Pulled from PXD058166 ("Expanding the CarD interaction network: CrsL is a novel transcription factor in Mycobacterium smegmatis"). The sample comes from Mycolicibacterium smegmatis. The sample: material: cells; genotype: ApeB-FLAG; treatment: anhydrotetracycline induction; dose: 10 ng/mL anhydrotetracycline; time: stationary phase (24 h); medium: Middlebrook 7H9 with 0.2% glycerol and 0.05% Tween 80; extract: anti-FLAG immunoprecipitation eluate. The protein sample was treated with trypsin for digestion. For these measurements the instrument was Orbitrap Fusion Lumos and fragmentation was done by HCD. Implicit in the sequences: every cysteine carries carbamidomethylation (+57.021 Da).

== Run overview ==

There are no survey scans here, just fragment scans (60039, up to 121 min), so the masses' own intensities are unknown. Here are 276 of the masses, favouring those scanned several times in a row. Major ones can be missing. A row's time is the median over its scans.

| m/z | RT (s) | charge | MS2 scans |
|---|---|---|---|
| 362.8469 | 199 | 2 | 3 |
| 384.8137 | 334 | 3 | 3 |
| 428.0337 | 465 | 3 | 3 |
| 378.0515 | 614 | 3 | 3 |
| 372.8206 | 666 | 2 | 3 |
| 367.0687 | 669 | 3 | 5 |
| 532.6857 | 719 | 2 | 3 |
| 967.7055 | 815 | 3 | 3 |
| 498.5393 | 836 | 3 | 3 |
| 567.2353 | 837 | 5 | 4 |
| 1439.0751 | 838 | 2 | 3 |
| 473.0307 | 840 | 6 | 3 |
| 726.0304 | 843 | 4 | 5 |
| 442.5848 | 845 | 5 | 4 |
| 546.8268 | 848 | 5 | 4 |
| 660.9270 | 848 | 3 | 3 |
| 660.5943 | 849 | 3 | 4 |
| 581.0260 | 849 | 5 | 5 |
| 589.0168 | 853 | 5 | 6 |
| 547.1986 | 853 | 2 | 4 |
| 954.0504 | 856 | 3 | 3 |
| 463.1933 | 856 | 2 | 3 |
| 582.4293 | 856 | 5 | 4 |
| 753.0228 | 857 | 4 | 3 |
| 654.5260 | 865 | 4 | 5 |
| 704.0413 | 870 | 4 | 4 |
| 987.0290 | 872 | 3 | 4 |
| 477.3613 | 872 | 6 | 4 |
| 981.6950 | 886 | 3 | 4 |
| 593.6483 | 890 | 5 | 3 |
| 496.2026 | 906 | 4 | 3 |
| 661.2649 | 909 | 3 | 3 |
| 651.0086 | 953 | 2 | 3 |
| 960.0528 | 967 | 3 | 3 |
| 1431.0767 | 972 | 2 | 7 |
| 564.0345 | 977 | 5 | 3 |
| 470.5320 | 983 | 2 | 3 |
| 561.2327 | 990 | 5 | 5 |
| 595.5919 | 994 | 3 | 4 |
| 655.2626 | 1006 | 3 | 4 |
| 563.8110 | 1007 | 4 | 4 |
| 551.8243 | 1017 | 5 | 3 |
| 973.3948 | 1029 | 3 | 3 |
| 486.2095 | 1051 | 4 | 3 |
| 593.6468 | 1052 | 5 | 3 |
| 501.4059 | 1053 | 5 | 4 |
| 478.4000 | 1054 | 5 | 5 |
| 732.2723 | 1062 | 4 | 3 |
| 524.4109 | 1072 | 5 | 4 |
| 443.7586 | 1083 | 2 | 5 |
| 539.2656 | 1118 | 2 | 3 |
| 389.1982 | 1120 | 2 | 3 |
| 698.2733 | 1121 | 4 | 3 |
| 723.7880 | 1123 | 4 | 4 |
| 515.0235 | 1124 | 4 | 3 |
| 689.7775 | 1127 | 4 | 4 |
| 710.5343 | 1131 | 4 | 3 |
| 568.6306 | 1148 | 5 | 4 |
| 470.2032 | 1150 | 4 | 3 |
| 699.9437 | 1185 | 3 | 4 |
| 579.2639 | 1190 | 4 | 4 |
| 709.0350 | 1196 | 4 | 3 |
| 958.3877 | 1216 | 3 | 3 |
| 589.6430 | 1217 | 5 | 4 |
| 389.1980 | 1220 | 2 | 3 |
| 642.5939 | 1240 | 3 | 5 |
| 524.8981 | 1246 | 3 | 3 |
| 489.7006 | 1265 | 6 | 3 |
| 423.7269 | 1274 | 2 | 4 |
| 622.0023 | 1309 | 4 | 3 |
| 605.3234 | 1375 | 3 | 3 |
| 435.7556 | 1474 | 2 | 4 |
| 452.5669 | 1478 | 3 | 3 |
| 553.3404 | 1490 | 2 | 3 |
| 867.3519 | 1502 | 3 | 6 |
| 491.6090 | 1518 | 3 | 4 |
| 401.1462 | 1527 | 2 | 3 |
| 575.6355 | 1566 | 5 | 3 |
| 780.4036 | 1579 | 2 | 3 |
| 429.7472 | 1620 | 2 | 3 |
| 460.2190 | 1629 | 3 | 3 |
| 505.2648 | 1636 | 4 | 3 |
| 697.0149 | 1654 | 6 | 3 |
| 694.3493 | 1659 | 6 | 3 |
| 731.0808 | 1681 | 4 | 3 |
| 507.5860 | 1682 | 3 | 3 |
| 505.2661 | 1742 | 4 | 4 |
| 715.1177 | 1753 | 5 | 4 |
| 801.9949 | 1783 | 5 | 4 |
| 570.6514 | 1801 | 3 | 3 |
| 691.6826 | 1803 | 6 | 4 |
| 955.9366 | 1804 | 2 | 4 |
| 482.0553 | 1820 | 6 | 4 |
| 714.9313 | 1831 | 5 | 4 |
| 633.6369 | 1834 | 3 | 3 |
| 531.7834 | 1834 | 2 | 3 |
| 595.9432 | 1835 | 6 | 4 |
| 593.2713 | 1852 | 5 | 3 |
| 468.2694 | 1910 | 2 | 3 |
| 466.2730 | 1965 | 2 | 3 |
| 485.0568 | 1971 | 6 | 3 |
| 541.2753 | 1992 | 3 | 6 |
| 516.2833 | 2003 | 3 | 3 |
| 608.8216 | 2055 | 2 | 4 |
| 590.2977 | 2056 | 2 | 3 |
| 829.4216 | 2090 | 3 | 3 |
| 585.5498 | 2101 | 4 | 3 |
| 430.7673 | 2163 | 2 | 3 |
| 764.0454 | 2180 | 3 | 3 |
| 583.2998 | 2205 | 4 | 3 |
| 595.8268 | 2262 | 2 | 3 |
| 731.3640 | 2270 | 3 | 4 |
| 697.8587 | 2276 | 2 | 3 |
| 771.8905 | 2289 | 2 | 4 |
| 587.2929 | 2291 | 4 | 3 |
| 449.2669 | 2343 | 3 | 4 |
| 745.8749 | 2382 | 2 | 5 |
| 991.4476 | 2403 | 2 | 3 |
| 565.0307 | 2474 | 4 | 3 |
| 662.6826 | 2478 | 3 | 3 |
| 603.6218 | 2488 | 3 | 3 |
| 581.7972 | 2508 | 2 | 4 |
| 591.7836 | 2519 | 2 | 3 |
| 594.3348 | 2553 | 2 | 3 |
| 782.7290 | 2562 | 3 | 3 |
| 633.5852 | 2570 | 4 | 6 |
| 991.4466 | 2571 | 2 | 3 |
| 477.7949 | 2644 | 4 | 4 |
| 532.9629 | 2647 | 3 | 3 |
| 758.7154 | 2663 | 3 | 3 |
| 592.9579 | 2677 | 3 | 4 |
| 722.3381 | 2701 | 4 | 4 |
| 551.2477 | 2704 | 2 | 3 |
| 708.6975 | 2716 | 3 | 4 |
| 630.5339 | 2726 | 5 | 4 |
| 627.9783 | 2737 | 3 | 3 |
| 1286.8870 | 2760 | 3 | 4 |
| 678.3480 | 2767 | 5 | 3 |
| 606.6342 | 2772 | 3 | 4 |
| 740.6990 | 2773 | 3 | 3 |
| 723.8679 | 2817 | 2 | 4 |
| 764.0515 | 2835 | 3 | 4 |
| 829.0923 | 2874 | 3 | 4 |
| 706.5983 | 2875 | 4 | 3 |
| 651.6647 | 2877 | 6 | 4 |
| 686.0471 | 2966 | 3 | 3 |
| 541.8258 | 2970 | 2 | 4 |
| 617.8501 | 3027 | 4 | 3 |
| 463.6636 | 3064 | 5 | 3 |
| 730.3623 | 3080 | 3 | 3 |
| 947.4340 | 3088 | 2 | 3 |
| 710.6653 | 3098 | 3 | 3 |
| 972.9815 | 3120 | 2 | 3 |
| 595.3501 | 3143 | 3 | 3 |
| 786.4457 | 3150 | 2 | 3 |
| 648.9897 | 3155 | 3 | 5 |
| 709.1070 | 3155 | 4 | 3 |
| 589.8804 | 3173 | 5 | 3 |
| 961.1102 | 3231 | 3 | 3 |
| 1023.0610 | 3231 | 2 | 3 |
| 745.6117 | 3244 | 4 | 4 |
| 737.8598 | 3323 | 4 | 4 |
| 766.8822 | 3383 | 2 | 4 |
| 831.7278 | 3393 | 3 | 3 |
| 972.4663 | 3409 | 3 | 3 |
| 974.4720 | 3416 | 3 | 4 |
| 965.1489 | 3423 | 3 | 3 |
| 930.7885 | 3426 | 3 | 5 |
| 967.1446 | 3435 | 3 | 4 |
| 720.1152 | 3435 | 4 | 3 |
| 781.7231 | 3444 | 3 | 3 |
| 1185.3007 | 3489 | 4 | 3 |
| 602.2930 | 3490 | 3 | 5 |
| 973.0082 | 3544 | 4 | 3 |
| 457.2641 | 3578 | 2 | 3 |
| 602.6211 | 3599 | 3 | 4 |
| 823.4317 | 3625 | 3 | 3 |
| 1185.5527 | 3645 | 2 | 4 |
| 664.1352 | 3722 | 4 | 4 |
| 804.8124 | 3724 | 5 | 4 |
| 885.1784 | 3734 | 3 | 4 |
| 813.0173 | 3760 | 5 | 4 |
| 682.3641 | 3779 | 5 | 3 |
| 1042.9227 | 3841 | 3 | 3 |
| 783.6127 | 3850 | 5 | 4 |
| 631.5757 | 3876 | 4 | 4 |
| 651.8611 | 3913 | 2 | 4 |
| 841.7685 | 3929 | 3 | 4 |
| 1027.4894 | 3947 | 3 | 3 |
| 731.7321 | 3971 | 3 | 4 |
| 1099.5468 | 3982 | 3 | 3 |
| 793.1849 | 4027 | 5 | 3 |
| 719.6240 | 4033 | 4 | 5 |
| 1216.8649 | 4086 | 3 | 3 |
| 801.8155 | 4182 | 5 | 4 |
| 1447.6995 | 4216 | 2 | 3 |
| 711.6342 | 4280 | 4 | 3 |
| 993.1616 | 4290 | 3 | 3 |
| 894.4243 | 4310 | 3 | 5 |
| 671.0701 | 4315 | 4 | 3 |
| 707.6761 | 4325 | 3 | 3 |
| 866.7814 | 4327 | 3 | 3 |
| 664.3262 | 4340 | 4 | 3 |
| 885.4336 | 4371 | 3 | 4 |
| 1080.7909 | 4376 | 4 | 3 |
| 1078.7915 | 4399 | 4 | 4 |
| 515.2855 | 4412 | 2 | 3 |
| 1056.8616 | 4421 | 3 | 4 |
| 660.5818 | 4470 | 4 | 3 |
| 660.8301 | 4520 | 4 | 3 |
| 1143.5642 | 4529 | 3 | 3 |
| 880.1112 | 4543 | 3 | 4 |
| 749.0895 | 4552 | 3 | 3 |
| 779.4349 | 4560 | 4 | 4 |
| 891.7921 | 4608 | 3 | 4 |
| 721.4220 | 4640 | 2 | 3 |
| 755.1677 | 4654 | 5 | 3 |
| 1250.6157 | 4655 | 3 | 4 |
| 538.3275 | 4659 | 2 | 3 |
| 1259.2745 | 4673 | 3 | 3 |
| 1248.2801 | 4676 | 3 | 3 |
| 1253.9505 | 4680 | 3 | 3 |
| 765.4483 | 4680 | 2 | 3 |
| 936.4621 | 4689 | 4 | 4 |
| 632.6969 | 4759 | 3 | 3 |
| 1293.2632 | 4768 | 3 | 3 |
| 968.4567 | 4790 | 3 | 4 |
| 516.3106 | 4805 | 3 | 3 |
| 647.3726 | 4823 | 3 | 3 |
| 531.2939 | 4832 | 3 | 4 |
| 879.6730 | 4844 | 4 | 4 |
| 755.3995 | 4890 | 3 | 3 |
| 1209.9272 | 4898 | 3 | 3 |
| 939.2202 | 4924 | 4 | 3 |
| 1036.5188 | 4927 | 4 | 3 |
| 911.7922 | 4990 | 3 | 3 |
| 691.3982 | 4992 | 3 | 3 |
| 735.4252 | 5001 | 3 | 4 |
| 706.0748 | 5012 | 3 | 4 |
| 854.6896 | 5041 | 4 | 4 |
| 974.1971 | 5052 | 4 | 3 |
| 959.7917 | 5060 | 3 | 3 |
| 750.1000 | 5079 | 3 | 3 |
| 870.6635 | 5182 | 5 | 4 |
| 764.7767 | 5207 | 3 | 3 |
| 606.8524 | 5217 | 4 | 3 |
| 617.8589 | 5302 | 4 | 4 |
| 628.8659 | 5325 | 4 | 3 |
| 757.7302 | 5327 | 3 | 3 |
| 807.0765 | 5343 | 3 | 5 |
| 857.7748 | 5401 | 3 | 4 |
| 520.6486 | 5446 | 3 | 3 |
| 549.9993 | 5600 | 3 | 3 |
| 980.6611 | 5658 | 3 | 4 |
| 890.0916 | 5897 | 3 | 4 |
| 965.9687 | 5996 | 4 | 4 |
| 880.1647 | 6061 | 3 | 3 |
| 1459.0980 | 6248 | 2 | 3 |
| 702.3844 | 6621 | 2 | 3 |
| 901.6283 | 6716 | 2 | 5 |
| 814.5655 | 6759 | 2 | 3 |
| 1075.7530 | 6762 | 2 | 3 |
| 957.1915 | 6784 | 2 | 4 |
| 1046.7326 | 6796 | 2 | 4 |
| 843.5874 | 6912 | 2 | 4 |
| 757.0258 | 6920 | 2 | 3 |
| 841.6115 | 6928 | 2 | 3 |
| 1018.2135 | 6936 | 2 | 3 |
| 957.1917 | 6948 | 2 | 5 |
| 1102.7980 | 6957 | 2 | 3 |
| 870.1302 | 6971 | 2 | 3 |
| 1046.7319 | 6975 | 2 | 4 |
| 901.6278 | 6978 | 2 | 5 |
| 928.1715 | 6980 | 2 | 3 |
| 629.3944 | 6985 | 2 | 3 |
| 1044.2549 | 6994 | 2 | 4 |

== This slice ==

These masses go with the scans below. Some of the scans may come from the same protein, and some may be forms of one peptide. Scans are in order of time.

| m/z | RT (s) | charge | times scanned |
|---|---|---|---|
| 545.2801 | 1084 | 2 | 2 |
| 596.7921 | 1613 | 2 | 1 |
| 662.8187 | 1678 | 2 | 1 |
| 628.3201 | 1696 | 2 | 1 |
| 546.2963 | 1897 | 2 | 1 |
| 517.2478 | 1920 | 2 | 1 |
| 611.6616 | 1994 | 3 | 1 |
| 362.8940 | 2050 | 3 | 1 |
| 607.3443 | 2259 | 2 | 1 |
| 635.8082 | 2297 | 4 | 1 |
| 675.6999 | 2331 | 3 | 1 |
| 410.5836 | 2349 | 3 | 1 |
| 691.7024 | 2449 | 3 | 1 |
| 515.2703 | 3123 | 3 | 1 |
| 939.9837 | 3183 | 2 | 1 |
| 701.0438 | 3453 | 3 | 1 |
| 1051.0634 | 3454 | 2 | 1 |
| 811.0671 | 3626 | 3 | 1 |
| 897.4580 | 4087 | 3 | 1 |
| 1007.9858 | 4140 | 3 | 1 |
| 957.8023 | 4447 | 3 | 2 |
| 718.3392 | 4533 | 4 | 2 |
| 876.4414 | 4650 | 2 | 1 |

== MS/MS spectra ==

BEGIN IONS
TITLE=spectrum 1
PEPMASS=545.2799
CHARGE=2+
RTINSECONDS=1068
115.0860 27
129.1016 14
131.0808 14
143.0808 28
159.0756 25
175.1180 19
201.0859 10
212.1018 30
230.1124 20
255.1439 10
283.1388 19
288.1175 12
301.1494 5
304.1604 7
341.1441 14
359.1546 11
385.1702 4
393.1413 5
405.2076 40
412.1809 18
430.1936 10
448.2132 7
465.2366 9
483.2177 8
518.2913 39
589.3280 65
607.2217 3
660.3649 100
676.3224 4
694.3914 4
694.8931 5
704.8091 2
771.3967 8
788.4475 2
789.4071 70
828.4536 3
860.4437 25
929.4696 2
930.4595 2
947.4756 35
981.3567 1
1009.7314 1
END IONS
Candidate peptides:
1) AASAEAAITER (0.99)
Protein: Glycosyl hydrolase family protein 76 (MSMEG_0740, A0QQF8)
Fragment matches: y1 = 175.1180, y2 = 304.1604, y3 = 405.2076, y4 = 518.2913, y5 = 589.3280, y6 = 660.3649, y7 = 789.4071, y8 = 860.4437, y9 = 947.4756, b2 = 143.0808, b3 = 230.1124, b4 = 301.1494, b5 = 430.1936, y7-H2O = 771.3967, y9-H2O = 929.4696, y9-H2O^2 = 465.2366, b3-H2O = 212.1018, b4-H2O = 283.1388, b5-H2O = 412.1809, b6-H2O = 483.2177, a2 = 115.0860, int AS-CO = 131.0808, int AS = 159.0756, int AE = 201.0859, int SAE = 288.1175, int ASAE = 359.1546

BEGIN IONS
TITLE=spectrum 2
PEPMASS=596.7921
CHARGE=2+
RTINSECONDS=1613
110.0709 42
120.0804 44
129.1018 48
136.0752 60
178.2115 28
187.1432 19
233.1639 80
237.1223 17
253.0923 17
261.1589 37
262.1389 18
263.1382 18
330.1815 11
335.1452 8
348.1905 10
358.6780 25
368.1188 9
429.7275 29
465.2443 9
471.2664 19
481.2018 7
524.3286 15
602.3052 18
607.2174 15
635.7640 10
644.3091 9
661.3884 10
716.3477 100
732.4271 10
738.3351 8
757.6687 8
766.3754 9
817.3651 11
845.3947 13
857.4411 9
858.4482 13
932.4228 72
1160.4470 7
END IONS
Candidate peptides:
1) FLSEPNAVCR (0.90)
Protein: Uncharacterized protein (MSMEG_2820, A0QW60)
Fragment matches: y2 = 335.1452, y6 = 716.3477, y6^2 = 358.6780, y7 = 845.3947, y8 = 932.4228, b2 = 261.1589, b3 = 348.1905, b3-H2O = 330.1815, a2 = 233.1639, immonium F = 120.0804

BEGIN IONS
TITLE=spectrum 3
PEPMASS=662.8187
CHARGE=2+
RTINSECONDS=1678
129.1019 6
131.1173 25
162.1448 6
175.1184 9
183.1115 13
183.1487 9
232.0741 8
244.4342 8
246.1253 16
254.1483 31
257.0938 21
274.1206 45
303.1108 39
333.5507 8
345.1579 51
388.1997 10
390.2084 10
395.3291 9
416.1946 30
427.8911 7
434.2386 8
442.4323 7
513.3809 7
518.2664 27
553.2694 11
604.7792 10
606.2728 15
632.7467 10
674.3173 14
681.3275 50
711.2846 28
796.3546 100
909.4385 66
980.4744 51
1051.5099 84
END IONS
Candidate peptides:
1) ICAAIDYGSAGAR (0.99)
Protein: Uncharacterized protein (MSMEG_2820, A0QW60)
Fragment matches: y1 = 175.1184, y6 = 518.2664, y7 = 681.3275, y8 = 796.3546, y9 = 909.4385, y10 = 980.4744, y11 = 1051.5099, y12^2 = 606.2728, b2 = 274.1206, b3 = 345.1579, b4 = 416.1946, a2 = 246.1253, a4 = 388.1997, int CA = 232.0741, int CAA = 303.1108

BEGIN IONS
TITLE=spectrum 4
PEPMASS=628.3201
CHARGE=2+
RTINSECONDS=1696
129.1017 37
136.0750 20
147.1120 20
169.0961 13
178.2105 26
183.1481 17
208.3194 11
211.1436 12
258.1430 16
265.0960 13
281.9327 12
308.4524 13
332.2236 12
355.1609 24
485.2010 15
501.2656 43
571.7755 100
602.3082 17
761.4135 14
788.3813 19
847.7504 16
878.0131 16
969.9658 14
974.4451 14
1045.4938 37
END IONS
Candidate peptides:
1) IPAGEWTPEQK (0.99)
Protein: Uncharacterized protein (MSMEG_2820, A0QW60)
Fragment matches: y1 = 147.1120, y4 = 501.2656, y5 = 602.3082, y6 = 788.3813, y8 = 974.4451, y9 = 1045.4938, y10^2 = 571.7755, b2 = 211.1436, y1-H2O = 129.1017, y2-NH3 = 258.1430, a2 = 183.1481, int PA = 169.0961, int PEQ = 355.1609

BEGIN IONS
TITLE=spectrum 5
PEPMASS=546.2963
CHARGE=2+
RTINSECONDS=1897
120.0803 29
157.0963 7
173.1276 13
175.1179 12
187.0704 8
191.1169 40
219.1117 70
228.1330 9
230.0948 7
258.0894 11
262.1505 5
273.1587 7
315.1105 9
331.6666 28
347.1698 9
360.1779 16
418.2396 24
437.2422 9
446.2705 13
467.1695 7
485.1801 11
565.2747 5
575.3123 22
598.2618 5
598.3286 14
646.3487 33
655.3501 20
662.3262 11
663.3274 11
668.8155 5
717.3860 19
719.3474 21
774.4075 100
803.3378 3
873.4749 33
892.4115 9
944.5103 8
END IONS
Candidate peptides:
1) FAVGAAEAISR (0.99)
Protein: Uncharacterized protein (MSMEG_2820, A0QW60)
Fragment matches: y1 = 175.1179, y2 = 262.1505, y4 = 446.2705, y5 = 575.3123, y6 = 646.3487, y7 = 717.3860, y8 = 774.4075, y9 = 873.4749, y9^2 = 437.2422, y10 = 944.5103, b2 = 219.1117, a2 = 191.1169, int VG = 157.0963, int AVG = 228.1330, immonium F = 120.0803
Likely also present: ADLPCGSTIGPM(ox)TAAR/3 at m/z 545.26, with b2 = 187.0704, y4 = 418.2396, y5 = 565.2747, y6 = 662.3262, y7 = 719.3474

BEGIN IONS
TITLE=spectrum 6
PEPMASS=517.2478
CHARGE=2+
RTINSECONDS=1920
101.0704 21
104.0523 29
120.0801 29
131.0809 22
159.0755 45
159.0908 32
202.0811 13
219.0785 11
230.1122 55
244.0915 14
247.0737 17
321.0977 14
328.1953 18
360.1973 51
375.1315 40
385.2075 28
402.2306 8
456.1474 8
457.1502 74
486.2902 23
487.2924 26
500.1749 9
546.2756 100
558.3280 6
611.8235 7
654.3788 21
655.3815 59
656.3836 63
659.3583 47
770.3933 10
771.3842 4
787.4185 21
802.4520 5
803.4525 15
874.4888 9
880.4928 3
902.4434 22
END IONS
Candidate peptides:
1) MDQLWANR (0.99)
Protein: Glycosyl hydrolase family protein 76 (MSMEG_0740, A0QQF8)
Fragment matches: y3 = 360.1973, y4 = 546.2756, y5 = 659.3583, y6 = 787.4185, y7 = 902.4434, b2 = 247.0737, b3 = 375.1315, y6-NH3 = 770.3933, a2 = 219.0785, immonium Q = 101.0704, immonium M = 104.0523, immonium W = 159.0908

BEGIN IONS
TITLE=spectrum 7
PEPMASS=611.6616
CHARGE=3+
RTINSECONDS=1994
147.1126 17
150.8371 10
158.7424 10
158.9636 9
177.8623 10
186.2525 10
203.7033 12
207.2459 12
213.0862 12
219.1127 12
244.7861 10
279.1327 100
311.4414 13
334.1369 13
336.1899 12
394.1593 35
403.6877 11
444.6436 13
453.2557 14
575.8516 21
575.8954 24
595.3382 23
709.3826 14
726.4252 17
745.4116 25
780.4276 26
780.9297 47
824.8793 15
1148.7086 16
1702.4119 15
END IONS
Candidate peptides:
1) ICAAIDYGSAGARAPLVK (0.60)
Protein: Uncharacterized protein (MSMEG_2820, A0QW60), if the peptide is right
Fragment matches: y1 = 147.1126, y12^2 = 595.3382, y14^2 = 709.3826, y16^2 = 780.4276, y16^2 M+1 = 780.9297

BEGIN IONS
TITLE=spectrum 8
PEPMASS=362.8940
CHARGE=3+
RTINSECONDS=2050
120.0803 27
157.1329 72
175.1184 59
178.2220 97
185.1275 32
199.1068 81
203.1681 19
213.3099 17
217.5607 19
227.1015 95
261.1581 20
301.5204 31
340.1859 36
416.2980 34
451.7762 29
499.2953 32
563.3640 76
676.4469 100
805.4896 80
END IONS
Candidate peptides:
1) IAPELFLKR (0.99)
Protein: Lysine--tRNA ligase (lysS1, I7FU37)
Fragment matches: y1 = 175.1184, y3 = 416.2980, y4 = 563.3640, y5 = 676.4469, y6 = 805.4896, y7^2 = 451.7762, y7^3 = 301.5204, b2 = 185.1275, a2 = 157.1329, int PE-CO = 199.1068, int PE = 227.1015, int LF = 261.1581, int PEL = 340.1859, immonium F = 120.0803

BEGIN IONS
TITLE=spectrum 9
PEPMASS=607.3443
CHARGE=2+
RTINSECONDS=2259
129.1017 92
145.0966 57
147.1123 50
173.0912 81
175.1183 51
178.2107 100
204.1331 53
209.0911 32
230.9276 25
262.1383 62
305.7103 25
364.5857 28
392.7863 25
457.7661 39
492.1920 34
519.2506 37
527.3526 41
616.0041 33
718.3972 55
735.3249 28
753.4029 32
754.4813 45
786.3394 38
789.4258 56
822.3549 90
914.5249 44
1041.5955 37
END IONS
Candidate peptides:
1) TAESALNPLIGK (0.90)
Protein: Methyltransferase type 11 (MSMEI_6311, I7GAW9)
Fragment matches: y1 = 147.1123, y2 = 204.1331, y5 = 527.3526, y7 = 754.4813, y10 = 1041.5955, b2 = 173.0912, y1-H2O = 129.1017, a2 = 145.0966

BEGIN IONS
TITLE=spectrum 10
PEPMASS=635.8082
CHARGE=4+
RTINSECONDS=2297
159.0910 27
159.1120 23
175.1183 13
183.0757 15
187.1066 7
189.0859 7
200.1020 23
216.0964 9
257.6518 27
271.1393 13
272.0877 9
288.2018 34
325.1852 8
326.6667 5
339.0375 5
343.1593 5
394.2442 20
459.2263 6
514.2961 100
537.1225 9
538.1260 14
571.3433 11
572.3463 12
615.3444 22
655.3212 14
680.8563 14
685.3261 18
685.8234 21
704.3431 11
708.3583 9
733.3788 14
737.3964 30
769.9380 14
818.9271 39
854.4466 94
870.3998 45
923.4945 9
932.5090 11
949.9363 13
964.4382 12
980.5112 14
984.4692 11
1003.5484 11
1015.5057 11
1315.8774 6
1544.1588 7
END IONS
Candidate peptides:
1) TNAGWDKRDPEVPASDWTPEIR (0.90)
Protein: Uncharacterized protein (MSMEG_2820, A0QW60)
Fragment matches: y1 = 175.1183, y2 = 288.2018, y4 = 514.2961, y4^2 = 257.6518, y5 = 615.3444, b2 = 216.0964, b12^2 = 685.3261, b16^2 = 870.3998, immonium W = 159.0910, b12^2 M+1 = 685.8234

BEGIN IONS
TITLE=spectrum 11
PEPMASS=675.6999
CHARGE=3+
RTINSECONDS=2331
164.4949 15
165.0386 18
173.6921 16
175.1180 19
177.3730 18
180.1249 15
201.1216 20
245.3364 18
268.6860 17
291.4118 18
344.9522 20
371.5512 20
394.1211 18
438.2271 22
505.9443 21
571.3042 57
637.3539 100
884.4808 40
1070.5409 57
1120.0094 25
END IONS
Candidate peptides: none found

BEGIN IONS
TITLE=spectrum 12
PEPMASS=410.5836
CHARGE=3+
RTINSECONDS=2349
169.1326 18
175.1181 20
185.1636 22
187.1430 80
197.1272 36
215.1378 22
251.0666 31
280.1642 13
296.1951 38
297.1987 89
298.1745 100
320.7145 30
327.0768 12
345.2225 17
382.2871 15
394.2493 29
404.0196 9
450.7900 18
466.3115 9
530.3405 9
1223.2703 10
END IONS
Candidate peptides:
1) ETVLFPIVRR (0.90)
Protein: Lysine--tRNA ligase (lysS1, I7FU37)
Fragment matches: y1 = 175.1181, y5^2 = 320.7145, y6^2 = 394.2493, y7^2 = 450.7900

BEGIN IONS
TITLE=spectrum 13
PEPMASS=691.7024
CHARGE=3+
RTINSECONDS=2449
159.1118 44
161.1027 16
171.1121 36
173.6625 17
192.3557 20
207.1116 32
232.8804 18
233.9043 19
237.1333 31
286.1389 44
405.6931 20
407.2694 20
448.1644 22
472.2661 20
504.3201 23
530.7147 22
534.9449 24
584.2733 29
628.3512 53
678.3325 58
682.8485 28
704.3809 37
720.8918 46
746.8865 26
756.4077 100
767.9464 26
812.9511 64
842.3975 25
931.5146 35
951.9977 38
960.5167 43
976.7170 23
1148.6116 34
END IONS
Candidate peptides:
1) VADYLAANPQVKDELTAVR (0.90)
Protein: Conserved hypothetical membrane protein (MSMEI_0236, I7FVV1)
Fragment matches: y8 = 931.5146, y11^2 = 628.3512, y13^2 = 720.8918, y14^2 = 756.4077, y15^2 = 812.9511, y17^2 = 951.9977, b2 = 171.1121, b3 = 286.1389

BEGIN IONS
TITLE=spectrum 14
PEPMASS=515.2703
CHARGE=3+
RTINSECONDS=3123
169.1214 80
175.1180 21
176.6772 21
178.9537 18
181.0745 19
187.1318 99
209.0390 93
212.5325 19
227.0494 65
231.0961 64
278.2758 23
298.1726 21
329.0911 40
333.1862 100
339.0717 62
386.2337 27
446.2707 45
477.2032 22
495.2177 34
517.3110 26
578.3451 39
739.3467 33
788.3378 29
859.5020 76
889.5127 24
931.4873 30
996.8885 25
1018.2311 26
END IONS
Candidate peptides:
1) ELIQEVADEAIGTR (0.90)
Protein: Lysine--tRNA ligase (lysS1, I7FU37)
Fragment matches: y1 = 175.1180, y3 = 333.1862, y4 = 446.2707, y5 = 517.3110, y9 = 931.4873

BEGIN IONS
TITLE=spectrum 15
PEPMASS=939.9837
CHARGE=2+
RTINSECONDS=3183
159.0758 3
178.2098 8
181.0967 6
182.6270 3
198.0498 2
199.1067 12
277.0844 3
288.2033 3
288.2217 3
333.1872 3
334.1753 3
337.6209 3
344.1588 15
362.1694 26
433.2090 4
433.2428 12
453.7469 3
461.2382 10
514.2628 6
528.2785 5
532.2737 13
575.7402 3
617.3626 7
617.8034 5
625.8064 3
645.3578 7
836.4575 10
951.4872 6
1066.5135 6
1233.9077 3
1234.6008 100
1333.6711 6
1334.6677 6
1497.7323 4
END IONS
Candidate peptides:
1) ALPTYVPADDYLAGVSAR (0.90)
Protein: Uncharacterized protein (MSMEG_2820, A0QW60)
Fragment matches: y3 = 333.1872, y8 = 836.4575, y9 = 951.4872, y10 = 1066.5135, y12 = 1234.6008, y12^2 = 617.8034, y13 = 1333.6711, b6 = 645.3578, b5-H2O = 528.2785, a6 = 617.3626, int SA = 159.0758, int PT-H2O = 181.0967, int PT = 199.1067, int PTY-H2O = 344.1588, int PTY = 362.1694, int PTYV = 461.2382, y13 M+1 = 1334.6677

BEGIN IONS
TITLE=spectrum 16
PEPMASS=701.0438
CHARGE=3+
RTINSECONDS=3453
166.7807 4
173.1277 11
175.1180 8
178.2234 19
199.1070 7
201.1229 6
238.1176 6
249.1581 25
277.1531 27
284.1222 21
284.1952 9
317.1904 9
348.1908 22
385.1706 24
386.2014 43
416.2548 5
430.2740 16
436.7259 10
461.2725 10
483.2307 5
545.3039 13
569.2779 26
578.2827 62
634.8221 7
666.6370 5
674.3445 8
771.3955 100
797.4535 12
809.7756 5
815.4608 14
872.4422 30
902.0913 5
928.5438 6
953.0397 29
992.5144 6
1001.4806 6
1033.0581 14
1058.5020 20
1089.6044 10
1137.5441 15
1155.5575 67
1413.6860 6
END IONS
Candidate peptides:
1) YLALVATTLPGETPEDIAAR (0.99)
Protein: Glycosyl hydrolase family protein 76 (MSMEG_0740, A0QQF8)
Fragment matches: y1 = 175.1180, y3 = 317.1904, y4 = 430.2740, y5 = 545.3039, y6 = 674.3445, y7 = 771.3955, y7^2 = 386.2014, y8 = 872.4422, y8^2 = 436.7259, y9 = 1001.4806, y10 = 1058.5020, y11 = 1155.5575, y11^2 = 578.2827, y12^2 = 634.8221, b2 = 277.1531, b3 = 348.1908, b4 = 461.2725, y11-H2O = 1137.5441, y11-H2O^2 = 569.2779, b8-H2O = 815.4608, b9-H2O = 928.5438, a2 = 249.1581, int TP = 199.1070, int PGE = 284.1222, int ALV = 284.1952, int PGET = 385.1706

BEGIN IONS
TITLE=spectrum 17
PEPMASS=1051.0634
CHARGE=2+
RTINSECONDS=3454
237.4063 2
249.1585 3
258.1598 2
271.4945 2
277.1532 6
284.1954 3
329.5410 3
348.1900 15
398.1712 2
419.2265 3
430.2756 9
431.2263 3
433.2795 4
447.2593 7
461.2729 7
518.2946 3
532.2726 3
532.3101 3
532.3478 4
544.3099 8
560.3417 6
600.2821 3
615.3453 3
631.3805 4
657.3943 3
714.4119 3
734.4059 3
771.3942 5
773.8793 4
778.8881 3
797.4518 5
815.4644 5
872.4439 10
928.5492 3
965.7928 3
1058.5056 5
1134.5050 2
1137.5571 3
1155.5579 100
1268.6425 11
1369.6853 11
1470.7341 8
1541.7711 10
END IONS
The same neutral mass as scan 16, at another charge and at about the same time. Recurring here: scan 16's b2, b3, b4, y4, y7, y8, y10 and y11.
Candidate peptides:
1) YLALVATTLPGETPEDIAAR (0.99)
Protein: Glycosyl hydrolase family protein 76 (MSMEG_0740, A0QQF8)
Fragment matches: y4 = 430.2756, y7 = 771.3942, y8 = 872.4439, y10 = 1058.5056, y11 = 1155.5579, y12 = 1268.6425, y13 = 1369.6853, y14 = 1470.7341, y15 = 1541.7711, b2 = 277.1532, b3 = 348.1900, b4 = 461.2729, b5 = 560.3417, b6 = 631.3805, y11-H2O = 1137.5571, b7-H2O = 714.4119, b8-H2O = 815.4644, b9-H2O = 928.5492, a2 = 249.1585, a4 = 433.2795, a5 = 532.3478, int ALV = 284.1954

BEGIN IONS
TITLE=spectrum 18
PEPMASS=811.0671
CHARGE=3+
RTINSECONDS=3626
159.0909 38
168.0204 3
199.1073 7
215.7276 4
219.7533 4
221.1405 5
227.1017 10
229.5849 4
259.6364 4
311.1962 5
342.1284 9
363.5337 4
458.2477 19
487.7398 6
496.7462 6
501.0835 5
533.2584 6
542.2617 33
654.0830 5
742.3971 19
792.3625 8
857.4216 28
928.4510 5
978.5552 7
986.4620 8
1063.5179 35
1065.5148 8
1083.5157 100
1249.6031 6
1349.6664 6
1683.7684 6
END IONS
Candidate peptides:
1) KLCDQFVTAWVPEDGGGIPWR (0.90)
Protein: Glycosyl hydrolase family protein 76 (MSMEG_0740, A0QQF8)
Fragment matches: y3 = 458.2477, y7 = 742.3971, y8 = 857.4216, y9 = 986.4620, y10 = 1083.5157, y10^2 = 542.2617, b6 = 792.3625, b8^2 = 496.7462, b9 = 1063.5179, b10 = 1249.6031, y10-H2O = 1065.5148, y10-H2O^2 = 533.2584, b8-H2O^2 = 487.7398, int PE-CO = 199.1073, int PE = 227.1017, int PED = 342.1284, immonium W = 159.0909

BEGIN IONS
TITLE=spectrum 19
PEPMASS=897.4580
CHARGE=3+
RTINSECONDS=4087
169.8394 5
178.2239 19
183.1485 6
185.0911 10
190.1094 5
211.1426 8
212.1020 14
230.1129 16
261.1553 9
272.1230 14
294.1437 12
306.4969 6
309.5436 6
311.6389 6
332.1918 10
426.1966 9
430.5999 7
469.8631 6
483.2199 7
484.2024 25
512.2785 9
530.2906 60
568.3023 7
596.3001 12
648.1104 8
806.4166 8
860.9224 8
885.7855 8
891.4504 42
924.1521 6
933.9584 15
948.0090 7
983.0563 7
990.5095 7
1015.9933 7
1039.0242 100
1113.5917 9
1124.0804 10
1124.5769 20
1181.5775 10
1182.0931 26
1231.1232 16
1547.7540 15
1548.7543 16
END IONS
Candidate peptides:
1) QTVDGLPLFSAFWDRNAEIPTAGGK (0.90)
Protein: Glycosyl hydrolase family protein 76 (MSMEG_0740, A0QQF8)
Fragment matches: y3 = 261.1553, y4 = 332.1918, y6 = 530.2906, y11 = 1113.5917, y17^2 = 933.9584, y18^2 = 990.5095, y19^2 = 1039.0242, y21^2 = 1124.0804, y22^2 = 1181.5775, y23^2 = 1231.1232, b2 = 230.1129, y6-H2O = 512.2785, b2-H2O = 212.1020, b4-H2O = 426.1966, b5-H2O = 483.2199, b5-NH3 = 484.2024, b6-H2O = 596.3001, b18-NH3^2 = 1015.9933, precursor-H2O^3 = 891.4504, int LP-CO = 183.1485, int LP = 211.1426, int VDG = 272.1230, y21^2 M+1 = 1124.5769

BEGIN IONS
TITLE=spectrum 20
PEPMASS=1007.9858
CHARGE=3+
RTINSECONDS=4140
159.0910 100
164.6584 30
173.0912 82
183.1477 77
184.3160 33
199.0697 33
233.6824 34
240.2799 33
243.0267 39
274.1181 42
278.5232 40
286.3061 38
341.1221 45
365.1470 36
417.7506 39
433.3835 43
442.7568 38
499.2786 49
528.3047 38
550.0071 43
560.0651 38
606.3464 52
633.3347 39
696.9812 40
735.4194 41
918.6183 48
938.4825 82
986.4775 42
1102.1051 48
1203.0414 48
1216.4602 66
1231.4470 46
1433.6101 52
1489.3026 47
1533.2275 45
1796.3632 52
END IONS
Candidate peptides: no confident match

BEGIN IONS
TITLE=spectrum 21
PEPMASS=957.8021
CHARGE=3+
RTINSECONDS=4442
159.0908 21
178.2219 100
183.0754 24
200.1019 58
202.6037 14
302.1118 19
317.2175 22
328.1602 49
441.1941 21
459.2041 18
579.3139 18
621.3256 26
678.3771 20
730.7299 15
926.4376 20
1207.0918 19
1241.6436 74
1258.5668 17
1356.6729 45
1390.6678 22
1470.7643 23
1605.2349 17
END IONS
Candidate peptides:
1) AQQMADWIDETLIDPDTHLVFDGIK (0.90)
Protein: Glycosyl hydrolase family protein 76 (MSMEG_0740, A0QQF8)
Fragment matches: y3 = 317.2175, y5 = 579.3139, y6 = 678.3771, y11 = 1241.6436, y11^2 = 621.3256, y12 = 1356.6729, y21^2 = 1207.0918, b2 = 200.1019, b3 = 328.1602, b4 = 459.2041, b2-NH3 = 183.0754, b4-H2O = 441.1941, int DW = 302.1118, immonium W = 159.0908

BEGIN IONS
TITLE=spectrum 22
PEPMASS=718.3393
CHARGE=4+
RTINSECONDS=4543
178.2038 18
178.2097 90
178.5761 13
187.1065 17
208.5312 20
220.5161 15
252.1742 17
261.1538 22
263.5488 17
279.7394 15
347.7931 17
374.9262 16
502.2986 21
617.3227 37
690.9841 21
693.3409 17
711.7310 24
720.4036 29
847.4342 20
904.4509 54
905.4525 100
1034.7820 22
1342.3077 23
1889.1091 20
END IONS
Candidate peptides: no reliable match

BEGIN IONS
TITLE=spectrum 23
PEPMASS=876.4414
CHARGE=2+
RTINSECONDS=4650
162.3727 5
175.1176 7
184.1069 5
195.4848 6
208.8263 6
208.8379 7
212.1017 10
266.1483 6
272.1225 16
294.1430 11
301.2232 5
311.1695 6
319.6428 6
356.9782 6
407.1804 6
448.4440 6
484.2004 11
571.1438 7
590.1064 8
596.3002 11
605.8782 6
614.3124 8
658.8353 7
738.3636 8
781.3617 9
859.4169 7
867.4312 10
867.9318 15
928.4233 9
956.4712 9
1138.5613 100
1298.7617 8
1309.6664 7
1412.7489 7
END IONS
Candidate peptides:
1) QTVDGLPLFSAFWDR (0.90)
Protein: Glycosyl hydrolase family protein 76 (MSMEG_0740, A0QQF8)
Fragment matches: y1 = 175.1176, y6 = 781.3617, y7 = 928.4233, y9 = 1138.5613, b6 = 614.3124, b2-H2O = 212.1017, b3-H2O = 311.1695, b5-NH3 = 484.2004, b6-H2O = 596.3002, precursor-H2O^2 = 867.4312, precursor-NH3^2 = 867.9318, int VDG = 272.1225

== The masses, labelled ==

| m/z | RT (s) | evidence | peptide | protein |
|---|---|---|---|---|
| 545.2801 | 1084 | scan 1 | AASAEAAITER | Glycosyl hydrolase family protein 76 (A0QQF8) |
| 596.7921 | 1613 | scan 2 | FLSEPNAVCR | Uncharacterized protein (A0QW60) |
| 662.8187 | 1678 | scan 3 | ICAAIDYGSAGAR | Uncharacterized protein (A0QW60) |
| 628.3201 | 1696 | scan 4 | IPAGEWTPEQK | Uncharacterized protein (A0QW60) |
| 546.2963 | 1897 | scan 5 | FAVGAAEAISR | Uncharacterized protein (A0QW60) |
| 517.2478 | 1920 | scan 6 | MDQLWANR | Glycosyl hydrolase family protein 76 (A0QQF8) |
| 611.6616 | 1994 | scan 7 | ICAAIDYGSAGARAPLVK (uncertain) | Uncharacterized protein (A0QW60), if the peptide is right |
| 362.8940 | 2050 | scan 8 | IAPELFLKR | lysS1 |
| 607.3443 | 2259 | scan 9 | TAESALNPLIGK | Methyltransferase type 11 (I7GAW9) |
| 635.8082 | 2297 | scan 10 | TNAGWDKRDPEVPASDWTPEIR | Uncharacterized protein (A0QW60) |
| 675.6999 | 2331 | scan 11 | no label | - |
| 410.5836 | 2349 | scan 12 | ETVLFPIVRR | lysS1 |
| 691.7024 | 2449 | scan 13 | VADYLAANPQVKDELTAVR | Conserved hypothetical membrane protein (I7FVV1) |
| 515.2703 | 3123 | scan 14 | ELIQEVADEAIGTR | lysS1 |
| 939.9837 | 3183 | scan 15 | ALPTYVPADDYLAGVSAR | Uncharacterized protein (A0QW60) |
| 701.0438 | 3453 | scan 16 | YLALVATTLPGETPEDIAAR | Glycosyl hydrolase family protein 76 (A0QQF8) |
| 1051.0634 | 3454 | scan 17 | YLALVATTLPGETPEDIAAR | Glycosyl hydrolase family protein 76 (A0QQF8) |
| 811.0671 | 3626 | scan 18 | KLCDQFVTAWVPEDGGGIPWR | Glycosyl hydrolase family protein 76 (A0QQF8) |
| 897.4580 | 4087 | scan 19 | QTVDGLPLFSAFWDRNAEIPTAGGK | Glycosyl hydrolase family protein 76 (A0QQF8) |
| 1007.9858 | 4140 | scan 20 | no label | - |
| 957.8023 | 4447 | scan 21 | AQQMADWIDETLIDPDTHLVFDGIK | Glycosyl hydrolase family protein 76 (A0QQF8) |
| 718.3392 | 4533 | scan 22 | no label | - |
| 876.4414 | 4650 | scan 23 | QTVDGLPLFSAFWDR | Glycosyl hydrolase family protein 76 (A0QQF8) |

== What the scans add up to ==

- Scans 1, 6, 16, 17, 18, 19, 21 and 23: 7 peptides of Glycosyl hydrolase family protein 76 (MSMEG_0740, A0QQF8). These scans cover residues 1-19, 124-144, 172-196, 267-286 and 305-329 of its 393 residues.
- Scans 2, 3, 4, 5, 10 and 15: 6 peptides of Uncharacterized protein (MSMEG_2820, A0QW60). These scans cover residues 141-162, 222-245, 270-279, 302-312 and 358-375 of its 389 residues. Scan 7 may belong here too.
- Scans 8, 12 and 14: 3 peptides of Lysine--tRNA ligase (lysS1, I7FU37). These scans cover residues 249-257, 307-320 and 506-515 of its 518 residues.